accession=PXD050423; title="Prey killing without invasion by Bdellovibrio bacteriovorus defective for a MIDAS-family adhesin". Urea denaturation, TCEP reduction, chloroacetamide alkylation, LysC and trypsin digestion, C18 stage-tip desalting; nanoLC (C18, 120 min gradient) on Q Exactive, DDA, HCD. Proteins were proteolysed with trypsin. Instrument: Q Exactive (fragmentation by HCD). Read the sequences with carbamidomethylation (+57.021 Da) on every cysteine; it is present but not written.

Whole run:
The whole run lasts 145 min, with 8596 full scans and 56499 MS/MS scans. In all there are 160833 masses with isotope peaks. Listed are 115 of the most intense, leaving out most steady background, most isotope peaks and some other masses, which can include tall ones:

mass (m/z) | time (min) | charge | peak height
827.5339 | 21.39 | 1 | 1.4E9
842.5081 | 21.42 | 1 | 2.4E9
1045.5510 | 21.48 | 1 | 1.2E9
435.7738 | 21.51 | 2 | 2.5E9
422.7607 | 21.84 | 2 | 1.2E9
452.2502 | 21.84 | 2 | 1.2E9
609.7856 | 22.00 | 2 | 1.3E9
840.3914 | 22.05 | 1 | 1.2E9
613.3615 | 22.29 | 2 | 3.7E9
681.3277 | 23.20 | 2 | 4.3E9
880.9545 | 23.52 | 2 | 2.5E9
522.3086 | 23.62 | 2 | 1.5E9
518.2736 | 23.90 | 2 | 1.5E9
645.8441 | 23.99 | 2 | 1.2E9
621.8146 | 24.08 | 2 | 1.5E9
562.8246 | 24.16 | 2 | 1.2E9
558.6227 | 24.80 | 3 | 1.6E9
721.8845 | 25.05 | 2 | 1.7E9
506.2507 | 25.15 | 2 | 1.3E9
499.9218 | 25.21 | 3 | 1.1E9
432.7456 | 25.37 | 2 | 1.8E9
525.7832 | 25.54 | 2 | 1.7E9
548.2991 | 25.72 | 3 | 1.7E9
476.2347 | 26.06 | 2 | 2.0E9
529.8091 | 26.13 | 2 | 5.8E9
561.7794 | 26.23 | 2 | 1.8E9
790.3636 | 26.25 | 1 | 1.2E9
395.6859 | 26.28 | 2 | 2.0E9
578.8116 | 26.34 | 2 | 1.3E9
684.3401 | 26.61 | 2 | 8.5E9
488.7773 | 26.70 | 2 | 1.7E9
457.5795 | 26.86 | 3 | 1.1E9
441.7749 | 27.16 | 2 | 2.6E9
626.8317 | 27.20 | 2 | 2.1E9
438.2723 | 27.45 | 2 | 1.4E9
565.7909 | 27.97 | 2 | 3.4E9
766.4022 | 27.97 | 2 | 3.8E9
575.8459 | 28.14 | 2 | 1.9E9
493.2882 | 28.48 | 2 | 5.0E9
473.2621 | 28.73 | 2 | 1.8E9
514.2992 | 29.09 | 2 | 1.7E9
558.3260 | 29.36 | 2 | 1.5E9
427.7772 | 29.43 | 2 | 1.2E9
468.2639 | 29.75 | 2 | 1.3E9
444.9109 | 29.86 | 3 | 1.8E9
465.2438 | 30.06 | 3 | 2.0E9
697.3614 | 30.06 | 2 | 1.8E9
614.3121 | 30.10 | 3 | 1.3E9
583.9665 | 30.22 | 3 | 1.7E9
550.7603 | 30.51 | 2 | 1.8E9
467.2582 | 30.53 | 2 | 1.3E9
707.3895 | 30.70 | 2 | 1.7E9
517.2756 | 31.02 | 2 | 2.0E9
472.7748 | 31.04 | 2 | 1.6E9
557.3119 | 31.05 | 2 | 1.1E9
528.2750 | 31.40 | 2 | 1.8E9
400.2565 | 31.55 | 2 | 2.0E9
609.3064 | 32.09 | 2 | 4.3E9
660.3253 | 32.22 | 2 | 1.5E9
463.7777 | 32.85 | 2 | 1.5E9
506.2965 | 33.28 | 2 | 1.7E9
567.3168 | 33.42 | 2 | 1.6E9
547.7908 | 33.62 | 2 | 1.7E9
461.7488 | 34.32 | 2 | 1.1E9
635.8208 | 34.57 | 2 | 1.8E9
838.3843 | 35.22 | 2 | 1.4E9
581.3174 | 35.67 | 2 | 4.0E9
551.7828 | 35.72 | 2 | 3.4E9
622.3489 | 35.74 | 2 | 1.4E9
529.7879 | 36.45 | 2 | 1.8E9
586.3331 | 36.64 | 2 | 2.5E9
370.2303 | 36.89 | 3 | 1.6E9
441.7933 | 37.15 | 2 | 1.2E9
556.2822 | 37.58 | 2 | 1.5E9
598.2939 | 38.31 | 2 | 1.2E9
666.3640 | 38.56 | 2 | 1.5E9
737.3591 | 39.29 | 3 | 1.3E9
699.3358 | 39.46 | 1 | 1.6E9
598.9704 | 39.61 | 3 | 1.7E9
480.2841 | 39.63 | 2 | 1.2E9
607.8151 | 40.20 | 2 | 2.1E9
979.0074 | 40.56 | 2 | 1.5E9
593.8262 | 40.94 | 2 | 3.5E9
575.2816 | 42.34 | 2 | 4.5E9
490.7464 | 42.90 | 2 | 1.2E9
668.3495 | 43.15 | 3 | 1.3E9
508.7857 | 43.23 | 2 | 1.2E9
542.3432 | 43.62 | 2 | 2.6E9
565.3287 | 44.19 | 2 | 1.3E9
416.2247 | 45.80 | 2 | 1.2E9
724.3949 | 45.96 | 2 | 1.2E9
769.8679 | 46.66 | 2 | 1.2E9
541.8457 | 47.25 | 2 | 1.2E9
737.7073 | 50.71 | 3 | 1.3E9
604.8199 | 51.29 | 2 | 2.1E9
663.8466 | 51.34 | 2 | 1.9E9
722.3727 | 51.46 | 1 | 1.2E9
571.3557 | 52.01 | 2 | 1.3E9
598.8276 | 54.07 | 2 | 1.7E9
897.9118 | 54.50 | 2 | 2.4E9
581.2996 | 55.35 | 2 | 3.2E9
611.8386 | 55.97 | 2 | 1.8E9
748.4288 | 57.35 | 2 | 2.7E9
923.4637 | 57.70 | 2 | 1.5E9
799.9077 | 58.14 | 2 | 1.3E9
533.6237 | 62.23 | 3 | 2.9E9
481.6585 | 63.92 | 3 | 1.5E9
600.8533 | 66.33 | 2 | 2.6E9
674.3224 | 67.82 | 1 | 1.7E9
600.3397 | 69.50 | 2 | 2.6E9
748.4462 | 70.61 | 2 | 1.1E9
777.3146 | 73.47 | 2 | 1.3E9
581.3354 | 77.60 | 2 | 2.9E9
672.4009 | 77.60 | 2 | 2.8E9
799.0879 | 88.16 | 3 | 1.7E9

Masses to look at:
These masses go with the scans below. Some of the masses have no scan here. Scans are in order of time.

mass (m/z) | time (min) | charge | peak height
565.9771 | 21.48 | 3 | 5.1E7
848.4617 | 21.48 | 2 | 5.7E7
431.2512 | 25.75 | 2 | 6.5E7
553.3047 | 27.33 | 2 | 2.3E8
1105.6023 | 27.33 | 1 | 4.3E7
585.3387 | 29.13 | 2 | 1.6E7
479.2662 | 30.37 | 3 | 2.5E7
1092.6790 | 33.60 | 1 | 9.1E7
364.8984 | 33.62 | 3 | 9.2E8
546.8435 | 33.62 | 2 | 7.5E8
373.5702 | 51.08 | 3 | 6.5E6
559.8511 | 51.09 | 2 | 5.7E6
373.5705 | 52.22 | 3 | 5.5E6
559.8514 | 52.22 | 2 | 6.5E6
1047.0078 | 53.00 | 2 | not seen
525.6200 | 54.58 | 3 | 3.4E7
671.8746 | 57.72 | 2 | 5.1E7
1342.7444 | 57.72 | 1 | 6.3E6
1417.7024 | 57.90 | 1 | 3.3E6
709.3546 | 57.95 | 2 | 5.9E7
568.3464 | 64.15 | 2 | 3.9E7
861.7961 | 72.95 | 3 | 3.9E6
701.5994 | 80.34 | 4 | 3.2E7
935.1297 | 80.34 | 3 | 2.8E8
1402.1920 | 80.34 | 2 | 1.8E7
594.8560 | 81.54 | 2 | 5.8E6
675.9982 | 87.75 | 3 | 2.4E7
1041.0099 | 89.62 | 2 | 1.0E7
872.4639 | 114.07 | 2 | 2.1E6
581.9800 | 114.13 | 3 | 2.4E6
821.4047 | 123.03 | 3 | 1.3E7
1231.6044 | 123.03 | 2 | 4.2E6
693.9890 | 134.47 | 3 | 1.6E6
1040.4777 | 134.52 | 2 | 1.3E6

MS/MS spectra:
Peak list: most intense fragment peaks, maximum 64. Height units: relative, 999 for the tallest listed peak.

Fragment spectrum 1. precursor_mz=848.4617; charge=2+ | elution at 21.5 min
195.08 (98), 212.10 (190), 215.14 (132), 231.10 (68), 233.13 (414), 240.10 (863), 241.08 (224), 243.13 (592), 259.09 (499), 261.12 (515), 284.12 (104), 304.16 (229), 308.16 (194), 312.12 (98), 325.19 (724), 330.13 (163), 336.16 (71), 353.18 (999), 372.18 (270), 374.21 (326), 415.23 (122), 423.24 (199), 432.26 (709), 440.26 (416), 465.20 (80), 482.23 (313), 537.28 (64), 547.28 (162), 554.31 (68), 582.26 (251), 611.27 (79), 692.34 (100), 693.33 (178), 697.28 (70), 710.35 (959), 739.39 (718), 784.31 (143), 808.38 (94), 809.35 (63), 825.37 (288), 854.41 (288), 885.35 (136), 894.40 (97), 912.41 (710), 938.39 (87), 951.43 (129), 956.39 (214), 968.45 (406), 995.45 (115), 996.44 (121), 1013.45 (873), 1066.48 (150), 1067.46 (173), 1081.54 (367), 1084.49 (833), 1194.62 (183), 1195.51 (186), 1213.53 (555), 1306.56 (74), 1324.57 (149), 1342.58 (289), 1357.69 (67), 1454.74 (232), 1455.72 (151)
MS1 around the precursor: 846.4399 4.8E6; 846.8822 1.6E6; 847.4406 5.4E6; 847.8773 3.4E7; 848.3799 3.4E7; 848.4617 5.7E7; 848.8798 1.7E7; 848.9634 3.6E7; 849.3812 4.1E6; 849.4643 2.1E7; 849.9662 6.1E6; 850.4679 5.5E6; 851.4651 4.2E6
Candidates:
  IKPYLLNN[+0.9840]GQNPPAR - very strong, 99%
Ion assignments: 739.39: y7+, 440.26: y4+, 968.45: y9+, 1081.54: y10+, 854.41: y8+, 1454.74: y13+, 423.24: y4-NH3+, 1194.62: y11+, 951.43: y9-NH3+, 554.31: y5+, 1357.69: y12+, 537.28: y5-NH3+

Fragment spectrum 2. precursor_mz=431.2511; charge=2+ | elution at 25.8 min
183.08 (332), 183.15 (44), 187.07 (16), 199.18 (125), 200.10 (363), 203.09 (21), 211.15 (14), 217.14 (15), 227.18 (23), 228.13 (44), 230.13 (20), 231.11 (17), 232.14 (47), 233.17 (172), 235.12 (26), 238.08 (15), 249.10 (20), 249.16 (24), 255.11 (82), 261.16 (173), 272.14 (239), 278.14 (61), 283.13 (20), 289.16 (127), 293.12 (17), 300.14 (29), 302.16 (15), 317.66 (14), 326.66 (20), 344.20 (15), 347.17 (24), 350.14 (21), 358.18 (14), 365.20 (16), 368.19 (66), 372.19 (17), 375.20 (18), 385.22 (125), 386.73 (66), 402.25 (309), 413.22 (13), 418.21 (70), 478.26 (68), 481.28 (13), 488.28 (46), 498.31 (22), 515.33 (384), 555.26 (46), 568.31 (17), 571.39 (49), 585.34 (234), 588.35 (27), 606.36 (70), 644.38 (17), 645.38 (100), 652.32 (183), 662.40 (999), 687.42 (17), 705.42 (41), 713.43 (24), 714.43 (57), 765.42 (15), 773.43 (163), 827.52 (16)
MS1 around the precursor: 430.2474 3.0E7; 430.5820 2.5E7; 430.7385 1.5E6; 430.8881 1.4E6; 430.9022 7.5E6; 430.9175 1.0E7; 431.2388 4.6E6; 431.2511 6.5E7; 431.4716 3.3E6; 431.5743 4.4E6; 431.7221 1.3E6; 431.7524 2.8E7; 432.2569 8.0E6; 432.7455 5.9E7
Candidates:
  AQFLLNR - strong, 95%
Ion assignments: 662.40: y5+, 515.33: y4+, 200.10: b2+, 183.08: b2-NH3+, 402.25: y3+, 272.14: y2-NH3+, 261.16: internal FL, 233.17: internal FL-CO, 773.43: y6-NH3+, 289.16: y2+, 199.18: internal LL-CO, 385.22: y3-NH3+, 645.38: y5-NH3+, 228.13: internal LN, 347.17: b3+, 227.18: internal LL, 498.31: y4-NH3+

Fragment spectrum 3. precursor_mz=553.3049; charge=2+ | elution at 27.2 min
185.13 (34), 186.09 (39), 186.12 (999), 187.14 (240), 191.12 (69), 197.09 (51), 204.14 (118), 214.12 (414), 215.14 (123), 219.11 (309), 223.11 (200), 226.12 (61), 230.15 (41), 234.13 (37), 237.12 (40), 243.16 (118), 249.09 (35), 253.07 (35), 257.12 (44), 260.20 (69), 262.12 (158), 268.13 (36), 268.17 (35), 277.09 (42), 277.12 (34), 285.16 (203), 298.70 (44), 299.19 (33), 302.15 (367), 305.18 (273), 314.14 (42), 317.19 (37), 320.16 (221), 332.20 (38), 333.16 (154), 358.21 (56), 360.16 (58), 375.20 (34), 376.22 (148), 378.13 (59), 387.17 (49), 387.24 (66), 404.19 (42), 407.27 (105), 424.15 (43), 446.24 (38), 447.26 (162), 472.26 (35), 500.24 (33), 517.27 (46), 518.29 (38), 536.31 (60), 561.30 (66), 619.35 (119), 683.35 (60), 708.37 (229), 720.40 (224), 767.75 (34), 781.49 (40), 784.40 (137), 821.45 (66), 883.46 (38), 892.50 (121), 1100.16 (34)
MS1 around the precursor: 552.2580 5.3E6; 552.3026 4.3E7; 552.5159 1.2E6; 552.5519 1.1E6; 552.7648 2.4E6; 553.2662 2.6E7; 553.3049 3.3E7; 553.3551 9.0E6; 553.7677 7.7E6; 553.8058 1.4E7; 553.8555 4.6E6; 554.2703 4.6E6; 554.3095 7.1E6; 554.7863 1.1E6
Candidates:
  NVAIFNAATGK - very strong, 99%
Ion assignments: 186.12: a2+, 214.12: b2+, 305.18: y3+, 708.37: y7+, 285.16: b3+, 447.26: y5+, 262.12: internal FN, 333.16: internal FNA, 376.22: y4+, 784.40: b8-NH3+, 892.50: y9+, 204.14: y2+, 561.30: y6+, 821.45: y8+, 358.21: y4-H2O+, 197.09: b2-NH3+, 257.12: internal NAA, 404.19: internal FNAA, 186.09: internal NA, 332.20: internal AIF, 446.24: internal AIFN, 234.13: internal FN-CO, 268.13: b3-NH3+, 185.13: internal AI, 375.20: internal IFN

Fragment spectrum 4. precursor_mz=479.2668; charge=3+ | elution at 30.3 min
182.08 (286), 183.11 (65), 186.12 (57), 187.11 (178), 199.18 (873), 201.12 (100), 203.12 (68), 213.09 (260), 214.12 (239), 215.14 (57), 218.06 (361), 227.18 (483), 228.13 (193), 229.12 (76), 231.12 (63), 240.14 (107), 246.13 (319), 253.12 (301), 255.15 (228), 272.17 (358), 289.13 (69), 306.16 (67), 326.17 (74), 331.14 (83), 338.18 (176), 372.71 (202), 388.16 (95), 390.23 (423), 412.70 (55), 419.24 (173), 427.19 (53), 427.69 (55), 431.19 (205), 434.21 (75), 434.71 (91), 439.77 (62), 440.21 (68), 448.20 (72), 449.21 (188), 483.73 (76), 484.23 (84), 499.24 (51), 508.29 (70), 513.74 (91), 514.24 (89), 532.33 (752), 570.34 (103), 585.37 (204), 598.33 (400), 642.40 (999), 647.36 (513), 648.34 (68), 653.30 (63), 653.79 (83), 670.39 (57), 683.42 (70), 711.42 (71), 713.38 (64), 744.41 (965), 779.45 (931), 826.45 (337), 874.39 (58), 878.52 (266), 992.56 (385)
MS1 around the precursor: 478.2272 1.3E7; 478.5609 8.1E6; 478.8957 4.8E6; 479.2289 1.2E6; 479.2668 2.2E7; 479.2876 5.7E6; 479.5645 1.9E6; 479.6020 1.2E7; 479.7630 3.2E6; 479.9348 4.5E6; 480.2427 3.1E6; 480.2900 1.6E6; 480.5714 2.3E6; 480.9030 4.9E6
Candidates:
  LGCINVHGSLLPR - very strong, 99%
Ion assignments: 642.40: y6+, 779.45: y7+, 390.23: y7++, 992.56: y9+, 272.17: y2+, 878.52: y8+, 255.15: y2-NH3+, 585.37: y5+, 388.16: internal CIN, 331.14: b3+, 439.77: y8++

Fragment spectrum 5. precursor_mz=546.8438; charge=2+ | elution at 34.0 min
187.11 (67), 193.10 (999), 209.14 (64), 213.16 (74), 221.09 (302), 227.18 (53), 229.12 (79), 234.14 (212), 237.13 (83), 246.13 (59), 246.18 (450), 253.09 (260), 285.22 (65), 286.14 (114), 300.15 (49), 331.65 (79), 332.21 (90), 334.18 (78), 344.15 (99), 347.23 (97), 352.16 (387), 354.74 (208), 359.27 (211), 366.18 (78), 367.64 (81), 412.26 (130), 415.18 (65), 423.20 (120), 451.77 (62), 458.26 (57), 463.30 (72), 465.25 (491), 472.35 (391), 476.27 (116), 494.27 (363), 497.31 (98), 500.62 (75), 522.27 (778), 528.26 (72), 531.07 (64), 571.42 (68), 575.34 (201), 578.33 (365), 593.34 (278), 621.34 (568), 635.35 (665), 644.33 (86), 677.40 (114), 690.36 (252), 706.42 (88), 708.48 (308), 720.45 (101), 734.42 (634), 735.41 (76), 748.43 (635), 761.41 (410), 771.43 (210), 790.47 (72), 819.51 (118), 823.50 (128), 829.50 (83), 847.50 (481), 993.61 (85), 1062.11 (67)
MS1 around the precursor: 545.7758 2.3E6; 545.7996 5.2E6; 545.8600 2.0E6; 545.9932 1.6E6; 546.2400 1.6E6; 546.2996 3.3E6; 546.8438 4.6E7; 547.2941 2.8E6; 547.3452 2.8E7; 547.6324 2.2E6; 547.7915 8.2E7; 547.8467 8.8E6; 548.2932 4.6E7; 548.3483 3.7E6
Candidates:
  VGLDHVLLVK - very strong, 99%
Ion assignments: 522.27: b5+, 734.42: b7+, 621.34: b6+, 465.25: internal LDHV, 847.50: b8+, 246.18: y2+, 472.35: y4+, 352.16: internal DHV, 494.27: a5+, 708.48: y6+, 593.34: a6+, 359.27: y3+, 354.74: y6++, 412.26: y7++, 823.50: y7+, 423.20: internal GLDH, 819.51: a8+, 286.14: internal GLD, 497.31: y9++, 706.42: a7+, 993.61: y9+, 829.50: b8-H2O+, 366.18: internal LDH, 463.30: internal HVLL, 571.42: y5+
Probable co-eluting peptide: GYLADVELSK (2+, m/z 547.79): 221.09: b2+, 234.14: y2+, 334.18: b3+, 347.23: y3+, 476.27: y4+, 575.34: y5+, 690.36: y6+, 761.41: y7+

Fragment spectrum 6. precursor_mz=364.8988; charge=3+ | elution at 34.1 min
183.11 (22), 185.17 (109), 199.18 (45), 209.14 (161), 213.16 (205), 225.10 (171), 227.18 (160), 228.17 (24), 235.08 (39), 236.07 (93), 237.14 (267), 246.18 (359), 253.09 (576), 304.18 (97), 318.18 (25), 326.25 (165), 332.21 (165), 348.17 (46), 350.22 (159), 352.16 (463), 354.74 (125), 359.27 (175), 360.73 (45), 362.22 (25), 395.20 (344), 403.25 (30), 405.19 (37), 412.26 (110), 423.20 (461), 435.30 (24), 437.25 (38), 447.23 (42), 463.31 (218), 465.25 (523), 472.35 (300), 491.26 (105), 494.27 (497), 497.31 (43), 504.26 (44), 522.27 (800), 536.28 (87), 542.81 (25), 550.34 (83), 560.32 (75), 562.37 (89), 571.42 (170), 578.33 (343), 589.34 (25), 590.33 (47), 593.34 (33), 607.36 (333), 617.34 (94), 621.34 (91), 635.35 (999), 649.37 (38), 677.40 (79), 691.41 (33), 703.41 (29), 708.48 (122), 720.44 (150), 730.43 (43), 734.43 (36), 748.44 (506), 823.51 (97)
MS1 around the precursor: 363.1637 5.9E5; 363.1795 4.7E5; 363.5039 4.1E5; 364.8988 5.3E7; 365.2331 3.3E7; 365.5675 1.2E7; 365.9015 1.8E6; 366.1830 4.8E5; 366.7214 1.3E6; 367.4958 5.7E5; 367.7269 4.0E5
Same neutral mass as scan 5, in a different charge state and at about the same time. The peaks in common include scan 5's y3+, y4+, y5+, y6+, y6++, y7+, y7++ and y9++.
Candidates:
  VGLDHVLLVK - very strong, 99%
Ion assignments: 522.27: b5+, 465.25: internal LDHV, 494.27: a5+, 352.16: internal DHV, 423.20: internal GLDH, 246.18: y2+, 472.35: y4+, 359.27: y3+, 571.42: y5+, 326.25: internal VLL, 350.22: internal HVL, 354.74: y6++, 708.48: y6+, 412.26: y7++, 823.51: y7+, 504.26: b5-H2O+, 497.31: y9++, 734.43: b7+, 403.25: y7-H2O++, 228.17: y2-H2O+

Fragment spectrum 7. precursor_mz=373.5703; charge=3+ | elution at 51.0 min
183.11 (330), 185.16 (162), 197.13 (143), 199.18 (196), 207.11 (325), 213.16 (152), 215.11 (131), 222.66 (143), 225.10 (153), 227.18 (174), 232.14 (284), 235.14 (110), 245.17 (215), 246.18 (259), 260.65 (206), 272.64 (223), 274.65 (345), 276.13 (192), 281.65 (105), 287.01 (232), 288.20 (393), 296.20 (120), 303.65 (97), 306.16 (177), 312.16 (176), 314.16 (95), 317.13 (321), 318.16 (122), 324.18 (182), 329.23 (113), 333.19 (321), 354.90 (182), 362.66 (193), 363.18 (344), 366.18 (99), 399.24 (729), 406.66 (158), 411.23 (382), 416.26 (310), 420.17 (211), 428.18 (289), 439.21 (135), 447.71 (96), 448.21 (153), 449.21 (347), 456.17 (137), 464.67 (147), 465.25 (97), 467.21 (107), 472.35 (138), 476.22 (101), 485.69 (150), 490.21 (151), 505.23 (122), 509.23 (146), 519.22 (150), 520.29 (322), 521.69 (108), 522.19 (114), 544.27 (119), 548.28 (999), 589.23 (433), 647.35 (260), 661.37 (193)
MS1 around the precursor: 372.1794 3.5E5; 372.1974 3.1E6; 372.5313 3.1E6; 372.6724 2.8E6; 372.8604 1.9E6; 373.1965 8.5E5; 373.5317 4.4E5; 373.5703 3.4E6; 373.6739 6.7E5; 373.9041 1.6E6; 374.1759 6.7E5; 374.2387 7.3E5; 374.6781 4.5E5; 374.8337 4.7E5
Compared with scan 6, this peptide measures about 26.01 Da heavier. The peaks in common include that scan's y2+ and y4+. Moved by the same mass: scan 6's b5+ to 548.28.
Candidates:
  [+26.0157]-VGLDHVLLVK - strong, 90%
Ion assignments: 548.28: b5+, 411.23: b4+, 274.65: b5++, 183.11: b2+, 520.29: a5+, 647.35: b6+, 246.18: y2+, 324.18: b6++, 472.35: y4+, 296.20: b3+, 366.18: internal LDH, 465.25: internal LDHV

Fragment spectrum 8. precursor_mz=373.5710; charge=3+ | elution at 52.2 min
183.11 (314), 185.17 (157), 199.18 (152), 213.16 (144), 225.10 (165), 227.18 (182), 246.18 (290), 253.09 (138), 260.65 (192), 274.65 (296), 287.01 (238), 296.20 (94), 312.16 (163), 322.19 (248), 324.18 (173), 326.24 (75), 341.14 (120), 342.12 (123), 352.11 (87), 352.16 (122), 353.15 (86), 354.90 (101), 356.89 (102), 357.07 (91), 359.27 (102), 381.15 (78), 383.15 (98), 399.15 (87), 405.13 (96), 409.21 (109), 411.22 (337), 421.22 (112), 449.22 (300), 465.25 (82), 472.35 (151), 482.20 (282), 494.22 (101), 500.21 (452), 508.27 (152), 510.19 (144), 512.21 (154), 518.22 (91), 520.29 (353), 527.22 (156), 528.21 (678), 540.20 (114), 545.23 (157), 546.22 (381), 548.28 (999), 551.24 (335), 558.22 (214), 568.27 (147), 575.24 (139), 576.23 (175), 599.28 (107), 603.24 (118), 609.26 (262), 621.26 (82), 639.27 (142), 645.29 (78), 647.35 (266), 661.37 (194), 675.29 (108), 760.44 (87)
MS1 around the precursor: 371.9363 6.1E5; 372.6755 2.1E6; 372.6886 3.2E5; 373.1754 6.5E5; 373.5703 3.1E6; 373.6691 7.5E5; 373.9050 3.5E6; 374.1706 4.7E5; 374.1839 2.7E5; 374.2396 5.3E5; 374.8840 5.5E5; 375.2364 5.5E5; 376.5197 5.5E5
Same precursor as scan 7. Recurring here: that scan's b3+, b4+, b5+, b5++, b6+, b6++, y2+ and y4+.
Candidates:
  [+26.0157]-VGLDHVLLVK - strong, 90%
Ion assignments: 548.28: b5+, 520.29: a5+, 411.22: b4+, 183.11: b2+, 274.65: b5++, 246.18: y2+, 647.35: b6+, 324.18: b6++, 472.35: y4+, 352.16: internal DHV, 359.27: y3+, 296.20: b3+, 760.44: b7+, 326.24: internal VLL

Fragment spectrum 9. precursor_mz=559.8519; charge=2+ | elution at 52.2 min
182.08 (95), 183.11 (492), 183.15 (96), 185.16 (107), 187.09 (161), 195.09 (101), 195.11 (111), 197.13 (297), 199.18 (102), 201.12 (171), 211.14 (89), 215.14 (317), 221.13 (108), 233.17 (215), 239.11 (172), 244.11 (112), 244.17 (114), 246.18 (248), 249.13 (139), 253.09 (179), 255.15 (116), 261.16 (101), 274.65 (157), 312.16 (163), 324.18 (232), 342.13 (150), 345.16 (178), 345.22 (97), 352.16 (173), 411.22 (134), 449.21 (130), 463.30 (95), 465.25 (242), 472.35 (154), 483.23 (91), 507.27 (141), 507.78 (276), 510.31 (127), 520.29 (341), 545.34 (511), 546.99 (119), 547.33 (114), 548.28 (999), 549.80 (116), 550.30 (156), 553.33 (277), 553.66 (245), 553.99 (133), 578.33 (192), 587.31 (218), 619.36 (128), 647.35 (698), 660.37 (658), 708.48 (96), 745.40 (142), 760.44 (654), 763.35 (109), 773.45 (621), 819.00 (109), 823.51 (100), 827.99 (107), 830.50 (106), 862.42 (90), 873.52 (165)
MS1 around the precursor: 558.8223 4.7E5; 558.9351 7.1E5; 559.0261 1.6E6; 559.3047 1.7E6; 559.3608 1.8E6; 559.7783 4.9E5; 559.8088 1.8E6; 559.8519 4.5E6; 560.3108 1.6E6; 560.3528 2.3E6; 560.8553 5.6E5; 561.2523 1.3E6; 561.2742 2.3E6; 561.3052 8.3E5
The same neutral mass as scan 7, at another charge. The peaks in common include scan 7's b2+, b4+, b5+, b5++, b6+, b6++, y2+ and y4+.
Candidates:
  [+26.0157]-VGLDHVLLVK - weak, 55%
Ion assignments: 548.28: b5+, 647.35: b6+, 760.44: b7+, 183.11: b2+, 520.29: a5+, 246.18: y2+, 465.25: internal LDHV, 324.18: b6++, 352.16: internal DHV, 873.52: b8+, 274.65: b5++, 472.35: y4+, 411.22: b4+, 619.36: a6+, 823.51: y7+, 708.48: y6+, 463.30: internal HVLL

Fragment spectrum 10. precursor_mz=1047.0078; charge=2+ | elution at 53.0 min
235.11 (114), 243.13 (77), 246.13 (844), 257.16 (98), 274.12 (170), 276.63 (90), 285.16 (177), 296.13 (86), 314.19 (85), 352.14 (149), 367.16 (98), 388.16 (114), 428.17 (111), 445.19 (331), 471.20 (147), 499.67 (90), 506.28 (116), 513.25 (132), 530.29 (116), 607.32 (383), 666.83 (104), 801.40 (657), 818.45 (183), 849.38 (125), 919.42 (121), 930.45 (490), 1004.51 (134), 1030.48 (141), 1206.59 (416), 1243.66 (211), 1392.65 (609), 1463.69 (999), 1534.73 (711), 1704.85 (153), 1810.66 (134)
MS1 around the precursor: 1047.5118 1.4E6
Candidates:
  CLNGLAAGEYLEGHTSMIR as its M+1 isotope - very strong, 99%
Ion assignments: 1463.69: y13+, 246.13: a2+, 1534.73: y14+, 801.40: y7+, 1392.65: y12+, 930.45: y8+, 1206.59: y10+, 607.32: y5+, 445.19: b4+, 285.16: internal LNG, 274.12: b2+, 1704.85: y16+, 506.28: y4+, 388.16: b3+, 296.13: internal GHT, 243.13: internal LE

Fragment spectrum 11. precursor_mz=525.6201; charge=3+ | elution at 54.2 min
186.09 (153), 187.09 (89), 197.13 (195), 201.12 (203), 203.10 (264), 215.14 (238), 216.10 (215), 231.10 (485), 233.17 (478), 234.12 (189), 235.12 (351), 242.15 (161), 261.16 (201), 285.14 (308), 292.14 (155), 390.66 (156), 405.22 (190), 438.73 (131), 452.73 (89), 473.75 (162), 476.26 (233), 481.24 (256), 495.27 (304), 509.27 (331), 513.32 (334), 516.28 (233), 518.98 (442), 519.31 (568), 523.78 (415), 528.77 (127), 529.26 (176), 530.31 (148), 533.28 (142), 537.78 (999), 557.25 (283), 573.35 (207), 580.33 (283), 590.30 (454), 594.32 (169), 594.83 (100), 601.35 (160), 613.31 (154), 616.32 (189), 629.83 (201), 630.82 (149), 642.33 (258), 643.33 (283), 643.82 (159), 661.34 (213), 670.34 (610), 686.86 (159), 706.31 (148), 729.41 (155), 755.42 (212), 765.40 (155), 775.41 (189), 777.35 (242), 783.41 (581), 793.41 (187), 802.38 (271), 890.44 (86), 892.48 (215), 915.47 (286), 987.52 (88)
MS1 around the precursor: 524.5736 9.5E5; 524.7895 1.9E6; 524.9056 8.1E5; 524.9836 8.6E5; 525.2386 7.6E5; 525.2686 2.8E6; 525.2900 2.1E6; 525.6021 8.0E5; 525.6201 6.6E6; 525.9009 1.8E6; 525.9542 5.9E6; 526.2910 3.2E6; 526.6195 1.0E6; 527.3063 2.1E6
Candidates:
  LGSQFHIPHGLANAL - very strong, 99%
Ion assignments: 537.78: b10++, 670.34: b6+, 783.41: b7+, 509.27: b9++, 495.27: internal FHIP, 476.26: internal PHGLA, 755.42: a7+, 629.83: b12++, 405.22: internal IPHG, 775.41: y8-NH3+, 529.26: b10-NH3++, 594.32: b11++, 242.15: internal GLA, 686.86: b13++, 292.14: internal PHG, 765.40: b7-H2O+, 533.28: b5+, 528.77: b10-H2O++

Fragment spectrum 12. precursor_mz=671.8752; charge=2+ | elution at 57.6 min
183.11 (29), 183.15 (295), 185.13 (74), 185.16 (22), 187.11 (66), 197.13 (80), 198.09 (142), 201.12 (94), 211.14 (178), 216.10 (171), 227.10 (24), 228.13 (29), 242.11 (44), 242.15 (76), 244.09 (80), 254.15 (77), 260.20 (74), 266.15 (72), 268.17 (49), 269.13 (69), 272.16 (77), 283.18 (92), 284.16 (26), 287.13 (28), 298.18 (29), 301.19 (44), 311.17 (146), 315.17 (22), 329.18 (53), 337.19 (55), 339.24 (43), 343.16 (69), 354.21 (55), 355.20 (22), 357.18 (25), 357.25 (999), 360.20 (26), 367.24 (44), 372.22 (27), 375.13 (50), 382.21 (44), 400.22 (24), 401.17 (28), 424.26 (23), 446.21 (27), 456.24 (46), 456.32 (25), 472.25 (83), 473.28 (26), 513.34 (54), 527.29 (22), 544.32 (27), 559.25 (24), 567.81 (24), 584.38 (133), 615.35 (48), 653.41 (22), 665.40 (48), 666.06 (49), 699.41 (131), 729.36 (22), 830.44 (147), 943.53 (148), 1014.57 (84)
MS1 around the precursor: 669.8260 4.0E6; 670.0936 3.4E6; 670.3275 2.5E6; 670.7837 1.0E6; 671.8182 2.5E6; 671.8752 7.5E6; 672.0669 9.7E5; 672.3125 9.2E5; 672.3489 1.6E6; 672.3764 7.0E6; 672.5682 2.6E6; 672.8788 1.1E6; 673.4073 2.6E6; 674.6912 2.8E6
Candidates:
  GASLALMDAGVPIK - very strong, 99%
Ion assignments: 357.25: y3+, 183.15: internal PI-CO, 211.14: internal PI, 216.10: b3+, 943.53: y9+, 830.44: y8+, 311.17: b4-H2O+, 198.09: b3-H2O+, 584.38: y6+, 699.41: y7+, 201.12: internal SL, 1014.57: y10+, 244.09: internal DAG, 197.13: internal VP, 254.15: internal GVP, 272.16: internal ASL, 260.20: y2+, 185.13: internal LA, 343.16: internal DAGV, 513.34: y5+, 329.18: b4+, 375.13: internal MDAG, 301.19: a4+, 382.21: b5-H2O+, 367.24: internal GVPI, 339.24: y3-H2O+, 228.13: internal AGV, 183.11: internal SL-H2O, 372.22: a5+, 456.32: y4+, 400.22: b5+

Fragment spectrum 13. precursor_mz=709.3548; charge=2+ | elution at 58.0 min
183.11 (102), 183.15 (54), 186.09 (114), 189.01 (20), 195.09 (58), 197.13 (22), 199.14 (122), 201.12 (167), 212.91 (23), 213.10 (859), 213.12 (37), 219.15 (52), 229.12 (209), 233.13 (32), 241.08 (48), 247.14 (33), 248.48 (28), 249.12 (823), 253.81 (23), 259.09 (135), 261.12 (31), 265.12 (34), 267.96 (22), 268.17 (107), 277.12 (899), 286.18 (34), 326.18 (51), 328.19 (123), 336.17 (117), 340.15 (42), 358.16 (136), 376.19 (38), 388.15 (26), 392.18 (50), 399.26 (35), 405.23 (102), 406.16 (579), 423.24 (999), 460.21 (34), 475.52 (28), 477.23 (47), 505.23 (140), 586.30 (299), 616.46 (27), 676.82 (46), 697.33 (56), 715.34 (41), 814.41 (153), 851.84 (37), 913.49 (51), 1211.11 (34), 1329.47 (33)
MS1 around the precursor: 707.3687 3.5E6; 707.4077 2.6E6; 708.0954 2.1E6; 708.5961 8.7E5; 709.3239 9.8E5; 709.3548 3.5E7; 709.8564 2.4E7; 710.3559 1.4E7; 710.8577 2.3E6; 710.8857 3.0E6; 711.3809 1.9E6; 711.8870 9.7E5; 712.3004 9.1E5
Candidates:
  FEEVVVEYPIGH - very strong, 99%
Ion assignments: 423.24: y4+, 277.12: b2+, 213.10: y2+, 249.12: a2+, 406.16: b3+, 586.30: y5+, 229.12: internal EV, 201.12: internal EV-CO, 814.41: y7+, 505.23: b4+, 358.16: internal EEV, 259.09: internal EE, 328.19: internal EVV, 199.14: internal VV, 268.17: internal PIG, 405.23: y4-H2O+, 195.09: y2-H2O+, 697.33: y6-H2O+, 326.18: y3+, 913.49: y8+, 392.18: internal VEY, 241.08: internal EE-H2O, 477.23: a4+, 340.15: internal EEV-H2O, 715.34: y6+, 233.13: internal YP-CO, 261.12: internal YP, 388.15: b3-H2O+

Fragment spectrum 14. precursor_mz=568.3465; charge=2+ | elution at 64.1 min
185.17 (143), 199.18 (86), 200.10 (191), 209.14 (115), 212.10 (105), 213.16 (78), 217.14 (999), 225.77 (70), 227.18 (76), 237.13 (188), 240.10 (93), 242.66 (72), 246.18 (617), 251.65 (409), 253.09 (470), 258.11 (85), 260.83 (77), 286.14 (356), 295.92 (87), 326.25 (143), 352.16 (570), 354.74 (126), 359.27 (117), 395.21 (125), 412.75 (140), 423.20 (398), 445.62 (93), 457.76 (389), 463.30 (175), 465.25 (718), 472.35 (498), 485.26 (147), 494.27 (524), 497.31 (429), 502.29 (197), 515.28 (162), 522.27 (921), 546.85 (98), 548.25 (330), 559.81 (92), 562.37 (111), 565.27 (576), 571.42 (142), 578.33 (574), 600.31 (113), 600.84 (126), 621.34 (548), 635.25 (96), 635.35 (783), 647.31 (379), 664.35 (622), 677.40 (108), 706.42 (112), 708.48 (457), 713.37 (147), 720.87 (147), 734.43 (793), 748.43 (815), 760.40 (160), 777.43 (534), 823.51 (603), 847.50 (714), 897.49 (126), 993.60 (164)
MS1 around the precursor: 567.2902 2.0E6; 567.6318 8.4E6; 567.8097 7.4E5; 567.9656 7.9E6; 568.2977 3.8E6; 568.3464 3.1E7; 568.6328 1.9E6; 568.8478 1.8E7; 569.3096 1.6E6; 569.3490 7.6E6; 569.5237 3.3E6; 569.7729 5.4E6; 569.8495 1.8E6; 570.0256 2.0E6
Relative to scan 6, this peptide measures about 43.00 Da heavier. Recurring here: scan 6's y2+, y3+, y4+, y5+, y6+, y6++, y7+ and y9++. Shifted by that mass: that scan's b5+ to 565.27, b7+ to 777.43.
Candidates:
  [+43.0058]-VGLDHVLLVK - strong, 85%
Ion assignments: 465.25: internal LDHV, 664.35: b6+, 246.18: y2+, 823.51: y7+, 565.27: b5+, 352.16: internal DHV, 777.43: b7+, 472.35: y4+, 708.48: y6+, 497.31: y9++, 423.20: internal GLDH, 286.14: internal GLD, 200.10: b2+, 463.30: internal HVLL, 993.60: y9+, 326.25: internal VLL, 571.42: y5+, 354.74: y6++, 359.27: y3+

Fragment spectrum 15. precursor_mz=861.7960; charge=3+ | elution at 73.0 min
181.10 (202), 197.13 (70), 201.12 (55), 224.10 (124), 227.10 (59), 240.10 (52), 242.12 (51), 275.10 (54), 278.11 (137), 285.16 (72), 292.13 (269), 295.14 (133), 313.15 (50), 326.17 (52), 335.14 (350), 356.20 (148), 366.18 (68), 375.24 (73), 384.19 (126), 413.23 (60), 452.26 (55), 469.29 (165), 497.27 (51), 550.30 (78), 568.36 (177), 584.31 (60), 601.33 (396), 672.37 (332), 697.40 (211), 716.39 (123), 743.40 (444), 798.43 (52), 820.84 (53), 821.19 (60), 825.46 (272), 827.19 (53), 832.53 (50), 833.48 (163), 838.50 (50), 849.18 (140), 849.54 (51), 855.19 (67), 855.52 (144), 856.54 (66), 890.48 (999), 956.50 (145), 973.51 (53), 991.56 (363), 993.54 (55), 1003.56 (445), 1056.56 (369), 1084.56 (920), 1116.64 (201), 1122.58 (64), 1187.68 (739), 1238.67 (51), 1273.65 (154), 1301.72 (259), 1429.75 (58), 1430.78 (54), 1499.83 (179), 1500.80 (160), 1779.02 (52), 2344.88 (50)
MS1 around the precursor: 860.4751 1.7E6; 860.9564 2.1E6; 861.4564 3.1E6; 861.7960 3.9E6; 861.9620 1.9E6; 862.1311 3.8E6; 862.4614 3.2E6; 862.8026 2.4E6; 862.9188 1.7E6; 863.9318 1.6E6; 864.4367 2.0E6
Candidates:
  RQALVEQMQPGSAALIFAAPEVTR - very strong, 99%
Ion assignments: 890.48: y8+, 1084.56: b9+, 1187.68: y11+, 1003.56: y9+, 743.40: y7+, 601.33: y5+, 1056.56: a9+, 672.37: y6+, 825.46: b7+, 697.40: b6+, 1116.64: y10+, 1499.83: y15+, 568.36: b5+, 469.29: b4+, 956.50: b8+, 384.19: internal PGSAA, 224.10: internal PGS-H2O, 375.24: y3+, 584.31: y5-NH3+, 413.23: b7++, 227.10: internal PE, 201.12: internal VT, 452.26: b4-NH3+, 326.17: internal PEV, 242.12: internal PGS, 497.27: internal PGSAAL, 313.15: internal PGSA

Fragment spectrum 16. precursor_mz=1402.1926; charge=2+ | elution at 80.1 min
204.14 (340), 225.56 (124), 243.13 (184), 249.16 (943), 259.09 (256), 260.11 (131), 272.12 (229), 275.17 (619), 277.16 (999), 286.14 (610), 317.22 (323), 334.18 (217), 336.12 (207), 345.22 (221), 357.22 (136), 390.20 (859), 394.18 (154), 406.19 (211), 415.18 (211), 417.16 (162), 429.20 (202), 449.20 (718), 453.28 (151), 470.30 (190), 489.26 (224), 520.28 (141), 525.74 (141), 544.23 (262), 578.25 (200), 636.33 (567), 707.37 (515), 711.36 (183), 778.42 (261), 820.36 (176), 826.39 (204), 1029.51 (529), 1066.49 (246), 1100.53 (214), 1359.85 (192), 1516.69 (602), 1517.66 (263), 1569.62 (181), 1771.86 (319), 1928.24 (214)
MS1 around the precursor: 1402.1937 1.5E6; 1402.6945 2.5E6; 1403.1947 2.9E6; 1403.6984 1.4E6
Candidates:
  YLVDGLEEIGVVCQQAGGHAAFVDAGK - strong, 90%
Ion assignments: 277.16: b2+, 249.16: a2+, 390.20: y4+, 275.17: y3+, 286.14: internal DGL, 1516.69: y15+, 636.33: y6+, 1029.51: y11+, 707.37: y7+, 204.14: y2+, 1771.86: y18+, 778.42: y8+, 259.09: internal EE, 272.12: internal VDG, 489.26: y5+, 1100.53: y12+, 415.18: internal DGLE, 429.20: internal GLEE, 243.13: internal LE, 417.16: internal CQQ, 260.11: internal VC

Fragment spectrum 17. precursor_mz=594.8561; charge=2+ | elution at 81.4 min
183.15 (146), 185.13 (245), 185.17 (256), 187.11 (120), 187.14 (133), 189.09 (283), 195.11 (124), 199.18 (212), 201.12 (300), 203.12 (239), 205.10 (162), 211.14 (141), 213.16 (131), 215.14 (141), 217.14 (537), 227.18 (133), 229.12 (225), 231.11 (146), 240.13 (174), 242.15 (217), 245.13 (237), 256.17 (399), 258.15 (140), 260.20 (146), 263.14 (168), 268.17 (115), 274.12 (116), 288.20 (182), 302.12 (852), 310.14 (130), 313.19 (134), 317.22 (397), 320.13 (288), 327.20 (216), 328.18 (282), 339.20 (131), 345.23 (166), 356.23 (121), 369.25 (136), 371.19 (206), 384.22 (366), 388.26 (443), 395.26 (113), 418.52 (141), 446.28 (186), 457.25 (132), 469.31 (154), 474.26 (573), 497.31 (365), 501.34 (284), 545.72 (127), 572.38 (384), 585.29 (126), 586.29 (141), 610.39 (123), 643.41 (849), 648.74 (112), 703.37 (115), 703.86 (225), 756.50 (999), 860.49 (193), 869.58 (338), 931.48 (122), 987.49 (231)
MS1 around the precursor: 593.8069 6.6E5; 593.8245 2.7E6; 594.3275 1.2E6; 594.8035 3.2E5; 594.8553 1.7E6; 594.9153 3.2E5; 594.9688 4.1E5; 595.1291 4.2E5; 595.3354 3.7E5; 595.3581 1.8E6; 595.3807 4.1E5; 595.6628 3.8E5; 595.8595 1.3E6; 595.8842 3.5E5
Candidates:
  STMIIAALAGIK - very strong, 99%
Ion assignments: 756.50: y8+, 302.12: b3-H2O+, 643.41: y7+, 388.26: y4+, 256.17: internal IAA, 317.22: y3+, 572.38: y6+, 869.58: y9+, 320.13: b3+, 501.34: y5+, 189.09: b2+, 242.15: internal LAG, 327.20: internal AALA, 260.20: y2+, 369.25: internal IIAA, 313.19: internal ALAG

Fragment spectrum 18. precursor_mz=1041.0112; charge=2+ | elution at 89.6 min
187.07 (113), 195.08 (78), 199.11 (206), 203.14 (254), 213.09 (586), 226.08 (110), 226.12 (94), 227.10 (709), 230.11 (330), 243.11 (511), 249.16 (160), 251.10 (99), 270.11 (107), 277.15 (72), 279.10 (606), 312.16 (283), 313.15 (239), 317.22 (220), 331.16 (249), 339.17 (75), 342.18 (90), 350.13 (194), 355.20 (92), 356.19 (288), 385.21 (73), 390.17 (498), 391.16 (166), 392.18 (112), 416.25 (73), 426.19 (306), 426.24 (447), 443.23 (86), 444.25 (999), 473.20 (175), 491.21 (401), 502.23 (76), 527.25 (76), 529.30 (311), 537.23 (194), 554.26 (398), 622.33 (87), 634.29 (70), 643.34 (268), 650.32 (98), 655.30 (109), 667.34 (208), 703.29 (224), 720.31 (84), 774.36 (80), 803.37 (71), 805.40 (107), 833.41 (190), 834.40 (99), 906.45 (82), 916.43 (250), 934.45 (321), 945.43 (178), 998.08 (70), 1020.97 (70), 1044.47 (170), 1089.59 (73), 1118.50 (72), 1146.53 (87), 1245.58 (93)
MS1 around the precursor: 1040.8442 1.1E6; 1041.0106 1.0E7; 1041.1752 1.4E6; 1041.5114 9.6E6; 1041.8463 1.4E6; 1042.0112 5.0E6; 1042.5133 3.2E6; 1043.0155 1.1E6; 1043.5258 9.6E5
Candidates:
  SDKLPEYTPDVNQLYDAL - strong, 90%
Ion assignments: 444.25: b4+, 390.17: internal PEY, 426.24: b4-H2O+, 491.21: internal PEYT, 554.26: internal PDVNQ, 934.45: b8+, 356.19: internal NQL, 312.16: internal PDV, 203.14: y2+, 916.43: b8-H2O+, 331.16: b3+, 313.15: b3-H2O+, 703.29: internal PEYTPD, 667.34: internal PDVNQL, 350.13: internal YDA, 833.41: b7+, 392.18: internal LYD, 805.40: a7+, 342.18: internal VNQ, 1146.53: b10+, 906.45: a8+, 416.25: a4+

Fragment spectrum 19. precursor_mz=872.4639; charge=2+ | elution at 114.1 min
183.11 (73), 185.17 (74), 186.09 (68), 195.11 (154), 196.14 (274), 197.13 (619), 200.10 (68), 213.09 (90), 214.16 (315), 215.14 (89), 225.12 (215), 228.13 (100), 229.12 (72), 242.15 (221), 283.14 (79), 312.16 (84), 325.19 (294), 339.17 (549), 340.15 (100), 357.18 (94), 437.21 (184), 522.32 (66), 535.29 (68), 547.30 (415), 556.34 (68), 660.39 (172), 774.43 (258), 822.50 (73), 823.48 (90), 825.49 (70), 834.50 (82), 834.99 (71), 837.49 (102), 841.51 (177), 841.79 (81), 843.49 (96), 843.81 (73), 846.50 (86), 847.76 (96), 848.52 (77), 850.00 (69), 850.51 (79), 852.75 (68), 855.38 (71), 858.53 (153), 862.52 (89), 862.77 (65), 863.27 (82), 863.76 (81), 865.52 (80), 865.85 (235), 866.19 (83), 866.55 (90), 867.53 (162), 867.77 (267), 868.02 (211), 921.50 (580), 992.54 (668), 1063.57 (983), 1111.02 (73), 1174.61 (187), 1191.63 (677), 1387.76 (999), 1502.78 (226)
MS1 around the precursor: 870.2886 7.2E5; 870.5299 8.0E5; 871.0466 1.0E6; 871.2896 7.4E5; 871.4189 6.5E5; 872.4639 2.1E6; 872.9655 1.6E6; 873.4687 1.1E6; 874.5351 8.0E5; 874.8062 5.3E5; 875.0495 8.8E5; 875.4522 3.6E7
Candidates:
  QLDPVQAAFNIGAMIR - very strong, 99%
Ion assignments: 1387.76: y13+, 1063.57: y10+, 1191.63: y11+, 992.54: y9+, 197.13: internal PV, 921.50: y8+, 339.17: b3-H2O+, 547.30: y5+, 214.16: a2+, 325.19: internal PVQ, 774.43: y7+, 1502.78: y14+, 242.15: b2+, 225.12: b2-NH3+, 1174.61: y11-NH3+, 437.21: b4-NH3+, 660.39: y6+, 340.15: b3-NH3+, 228.13: internal VQ, 357.18: b3+, 213.09: internal DP, 312.16: internal DPV, 229.12: internal LD, 535.29: b5-H2O+, 200.10: internal QA

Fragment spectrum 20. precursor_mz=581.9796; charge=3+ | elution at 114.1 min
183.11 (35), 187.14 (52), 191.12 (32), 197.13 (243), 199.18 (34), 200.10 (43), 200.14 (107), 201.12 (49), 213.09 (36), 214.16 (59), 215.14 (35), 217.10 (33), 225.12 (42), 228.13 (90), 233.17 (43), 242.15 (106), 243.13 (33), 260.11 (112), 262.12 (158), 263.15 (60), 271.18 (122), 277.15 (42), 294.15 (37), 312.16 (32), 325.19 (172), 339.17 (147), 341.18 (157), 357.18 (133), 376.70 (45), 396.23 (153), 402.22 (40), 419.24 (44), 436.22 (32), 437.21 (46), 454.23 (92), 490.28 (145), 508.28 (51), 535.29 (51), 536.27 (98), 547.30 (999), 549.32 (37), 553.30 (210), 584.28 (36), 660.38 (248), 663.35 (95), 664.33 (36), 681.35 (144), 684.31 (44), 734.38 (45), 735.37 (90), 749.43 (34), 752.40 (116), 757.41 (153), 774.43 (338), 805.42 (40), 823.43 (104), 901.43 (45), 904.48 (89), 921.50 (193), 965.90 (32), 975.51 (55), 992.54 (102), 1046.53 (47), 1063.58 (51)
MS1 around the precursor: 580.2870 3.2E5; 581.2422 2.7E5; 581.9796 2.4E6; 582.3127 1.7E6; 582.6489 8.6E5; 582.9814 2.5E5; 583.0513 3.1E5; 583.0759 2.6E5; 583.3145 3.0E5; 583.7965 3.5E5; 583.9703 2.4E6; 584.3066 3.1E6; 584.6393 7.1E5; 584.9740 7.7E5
Same neutral mass as scan 19, in a different charge state and at about the same time. The peaks in common include scan 19's b2+, b3+, y5+, y6+, y7+, y8+, y9+ and y10+.
Candidates:
  QLDPVQAAFNIGAMIR - very strong, 99%
Ion assignments: 547.30: y5+, 774.43: y7+, 660.38: y6+, 197.13: internal PV, 553.30: b5+, 921.50: y8+, 325.19: internal PVQ, 262.12: internal FN, 396.23: internal PVQA, 757.41: y7-NH3+, 339.17: b3-H2O+, 490.28: y4+, 681.35: b6+, 357.18: b3+, 271.18: y2-NH3+, 752.40: b7+, 260.11: internal GAM, 200.14: internal VQ-CO, 242.15: b2+, 823.43: b8+, 992.54: y9+, 536.27: b5-NH3+, 663.35: b6-H2O+, 454.23: b4+, 735.37: b7-NH3+, 228.13: internal VQ, 904.48: y8-NH3+, 214.16: a2+, 975.51: y9-NH3+, 535.29: b5-H2O+, 1063.58: y10+, 437.21: b4-NH3+, 734.38: b7-H2O+, 419.24: y3+, 200.10: internal QA, 225.12: b2-NH3+, 402.22: y3-NH3+, 805.42: b8-H2O+, 664.33: b6-NH3+, 213.09: internal DP, 436.22: b4-H2O+

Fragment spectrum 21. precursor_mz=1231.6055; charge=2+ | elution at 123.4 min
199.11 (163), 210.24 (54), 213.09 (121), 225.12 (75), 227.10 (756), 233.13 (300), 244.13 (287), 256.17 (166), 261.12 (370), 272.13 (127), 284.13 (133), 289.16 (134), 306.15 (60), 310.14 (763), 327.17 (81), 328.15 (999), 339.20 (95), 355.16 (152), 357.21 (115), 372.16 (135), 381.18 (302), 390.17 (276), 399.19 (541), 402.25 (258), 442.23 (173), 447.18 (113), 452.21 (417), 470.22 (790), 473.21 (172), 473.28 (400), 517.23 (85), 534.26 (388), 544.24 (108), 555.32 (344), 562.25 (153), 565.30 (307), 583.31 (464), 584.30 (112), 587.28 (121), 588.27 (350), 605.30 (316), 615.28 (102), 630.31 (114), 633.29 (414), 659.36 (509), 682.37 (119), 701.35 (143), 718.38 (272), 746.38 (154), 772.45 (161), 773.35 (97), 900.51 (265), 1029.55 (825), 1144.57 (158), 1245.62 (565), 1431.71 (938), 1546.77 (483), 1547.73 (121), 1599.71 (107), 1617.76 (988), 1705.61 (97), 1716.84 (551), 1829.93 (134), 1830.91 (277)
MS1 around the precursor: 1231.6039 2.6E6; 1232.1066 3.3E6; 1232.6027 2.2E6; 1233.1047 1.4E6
Candidates:
  YPETAALVADWTDEQIWALNR - very strong, 99%
Ion assignments: 328.15: internal PET, 1617.76: y13+, 1431.71: y11+, 1029.55: y8+, 470.22: internal PETAA, 310.14: internal PET-H2O, 227.10: internal PE, 1245.62: y10+, 1716.84: y14+, 399.19: internal PETA, 659.36: y5+, 583.31: internal PETAAL, 633.29: b6+, 473.28: y4+, 534.26: a5+, 261.12: b2+, 605.30: a6+, 233.13: a2+, 244.13: internal TAA, 390.17: b3+, 718.38: a7+, 900.51: y7+, 402.25: y3+, 473.21: b4-H2O+, 256.17: internal AAL, 199.11: internal PE-CO, 772.45: y6+, 1144.57: y9+, 746.38: b7+, 562.25: b5+, 372.16: b3-H2O+, 1829.93: y15+, 289.16: y2+, 272.13: y2-NH3+, 357.21: internal TAAL, 544.24: b5-H2O+, 615.28: b6-H2O+

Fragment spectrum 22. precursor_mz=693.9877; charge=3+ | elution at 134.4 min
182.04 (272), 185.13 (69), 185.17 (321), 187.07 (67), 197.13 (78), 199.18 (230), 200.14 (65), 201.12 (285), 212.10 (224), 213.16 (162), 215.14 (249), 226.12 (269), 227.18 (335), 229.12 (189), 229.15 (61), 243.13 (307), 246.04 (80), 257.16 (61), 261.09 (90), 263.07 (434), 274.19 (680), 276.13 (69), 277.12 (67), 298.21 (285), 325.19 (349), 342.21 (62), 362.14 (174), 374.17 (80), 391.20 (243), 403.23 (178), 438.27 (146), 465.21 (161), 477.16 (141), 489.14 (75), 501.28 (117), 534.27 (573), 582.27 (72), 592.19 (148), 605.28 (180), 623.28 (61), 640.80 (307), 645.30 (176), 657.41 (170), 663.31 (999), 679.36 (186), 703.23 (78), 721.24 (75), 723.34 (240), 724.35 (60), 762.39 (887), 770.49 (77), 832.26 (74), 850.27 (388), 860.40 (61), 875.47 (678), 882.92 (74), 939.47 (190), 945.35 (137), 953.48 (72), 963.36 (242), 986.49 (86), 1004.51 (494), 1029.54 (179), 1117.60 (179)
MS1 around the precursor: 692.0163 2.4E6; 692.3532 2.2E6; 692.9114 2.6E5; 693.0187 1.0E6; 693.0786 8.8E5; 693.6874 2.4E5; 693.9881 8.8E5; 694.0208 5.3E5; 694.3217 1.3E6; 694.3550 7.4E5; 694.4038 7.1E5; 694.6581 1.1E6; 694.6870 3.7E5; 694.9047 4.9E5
Candidates:
  DM[+15.9949]VDDEELLELVEMEVR - very strong, 99%
Ion assignments: 663.31: y5+, 762.39: y6+, 274.19: y2+, 875.47: y7+, 534.27: y4+, 1004.51: y8+, 263.07: b2+, 850.27: b7+, 227.18: internal LL, 185.17: internal LV-CO, 243.13: internal EL, 201.12: internal VE-CO, 215.14: internal EL-CO, 963.36: b8+, 199.18: internal LL-CO, 229.12: internal VE, 1117.60: y9+, 403.23: y3+, 645.30: y5-H2O+, 362.14: b3+, 213.16: internal LV, 592.19: b5+, 477.16: b4+, 945.35: b8-H2O+, 261.09: internal EM, 703.23: b6-H2O+, 721.24: b6+, 489.14: internal DDEE, 832.26: b7-H2O+, 257.16: y2-NH3+

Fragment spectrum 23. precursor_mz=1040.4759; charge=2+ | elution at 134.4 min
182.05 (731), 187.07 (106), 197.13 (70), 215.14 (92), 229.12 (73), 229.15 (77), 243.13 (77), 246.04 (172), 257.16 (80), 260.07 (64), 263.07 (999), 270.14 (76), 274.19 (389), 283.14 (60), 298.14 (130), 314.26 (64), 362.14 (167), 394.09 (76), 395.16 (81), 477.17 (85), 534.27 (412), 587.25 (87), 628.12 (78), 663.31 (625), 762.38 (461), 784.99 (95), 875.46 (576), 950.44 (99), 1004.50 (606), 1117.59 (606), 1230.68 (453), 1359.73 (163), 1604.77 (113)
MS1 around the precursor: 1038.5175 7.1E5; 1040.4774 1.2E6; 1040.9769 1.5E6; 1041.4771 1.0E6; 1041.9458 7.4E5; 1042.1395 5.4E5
Same neutral mass as scan 22, at another charge and at about the same time. Recurring here: scan 22's b4+, y2+, y4+, y5+, y6+, y7+, y8+ and y9+.
Candidates:
  DM[+15.9949]VDDEELLELVEMEVR - very strong, 99%
Ion assignments: 263.07: b2+, 663.31: y5+, 1117.59: y9+, 1004.50: y8+, 875.46: y7+, 762.38: y6+, 1230.68: y10+, 534.27: y4+, 274.19: y2+, 362.14: b3+, 1359.73: y11+, 298.14: b3-CH4SO+, 215.14: internal EL-CO, 477.17: b4+, 257.16: y2-NH3+, 243.13: internal EL, 229.12: internal VE

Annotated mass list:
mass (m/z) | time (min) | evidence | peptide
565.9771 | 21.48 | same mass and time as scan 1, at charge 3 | IKPYLLNN[+0.9840]GQNPPAR
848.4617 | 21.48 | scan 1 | IKPYLLNN[+0.9840]GQNPPAR
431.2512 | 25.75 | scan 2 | AQFLLNR
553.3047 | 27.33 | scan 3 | NVAIFNAATGK
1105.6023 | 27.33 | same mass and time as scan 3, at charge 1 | NVAIFNAATGK
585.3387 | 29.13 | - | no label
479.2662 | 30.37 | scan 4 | LGCINVHGSLLPR
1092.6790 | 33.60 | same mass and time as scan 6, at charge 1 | VGLDHVLLVK
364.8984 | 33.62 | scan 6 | VGLDHVLLVK
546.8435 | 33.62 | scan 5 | VGLDHVLLVK
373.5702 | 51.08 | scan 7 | [+26.0157]-VGLDHVLLVK
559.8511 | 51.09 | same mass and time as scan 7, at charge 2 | [+26.0157]-VGLDHVLLVK
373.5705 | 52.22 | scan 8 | [+26.0157]-VGLDHVLLVK
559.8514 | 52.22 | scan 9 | [+26.0157]-VGLDHVLLVK (uncertain)
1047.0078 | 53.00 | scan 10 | CLNGLAAGEYLEGHTSMIR as its M+1 isotope
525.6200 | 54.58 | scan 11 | LGSQFHIPHGLANAL
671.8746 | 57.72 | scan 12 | GASLALMDAGVPIK
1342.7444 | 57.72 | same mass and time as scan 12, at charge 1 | GASLALMDAGVPIK
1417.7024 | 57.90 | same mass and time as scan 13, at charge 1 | FEEVVVEYPIGH
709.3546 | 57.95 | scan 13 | FEEVVVEYPIGH
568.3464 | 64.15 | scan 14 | [+43.0058]-VGLDHVLLVK
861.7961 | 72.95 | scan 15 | RQALVEQMQPGSAALIFAAPEVTR
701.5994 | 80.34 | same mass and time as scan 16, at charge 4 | YLVDGLEEIGVVCQQAGGHAAFVDAGK
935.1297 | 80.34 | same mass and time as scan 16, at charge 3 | YLVDGLEEIGVVCQQAGGHAAFVDAGK
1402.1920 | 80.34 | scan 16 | YLVDGLEEIGVVCQQAGGHAAFVDAGK
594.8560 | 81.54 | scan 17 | STMIIAALAGIK
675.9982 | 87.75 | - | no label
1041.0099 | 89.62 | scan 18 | SDKLPEYTPDVNQLYDAL
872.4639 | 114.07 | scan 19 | QLDPVQAAFNIGAMIR
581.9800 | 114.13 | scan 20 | QLDPVQAAFNIGAMIR
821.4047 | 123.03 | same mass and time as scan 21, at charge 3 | YPETAALVADWTDEQIWALNR
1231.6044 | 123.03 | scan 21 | YPETAALVADWTDEQIWALNR
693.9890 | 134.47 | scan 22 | DM[+15.9949]VDDEELLELVEMEVR
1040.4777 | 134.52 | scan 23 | DM[+15.9949]VDDEELLELVEMEVR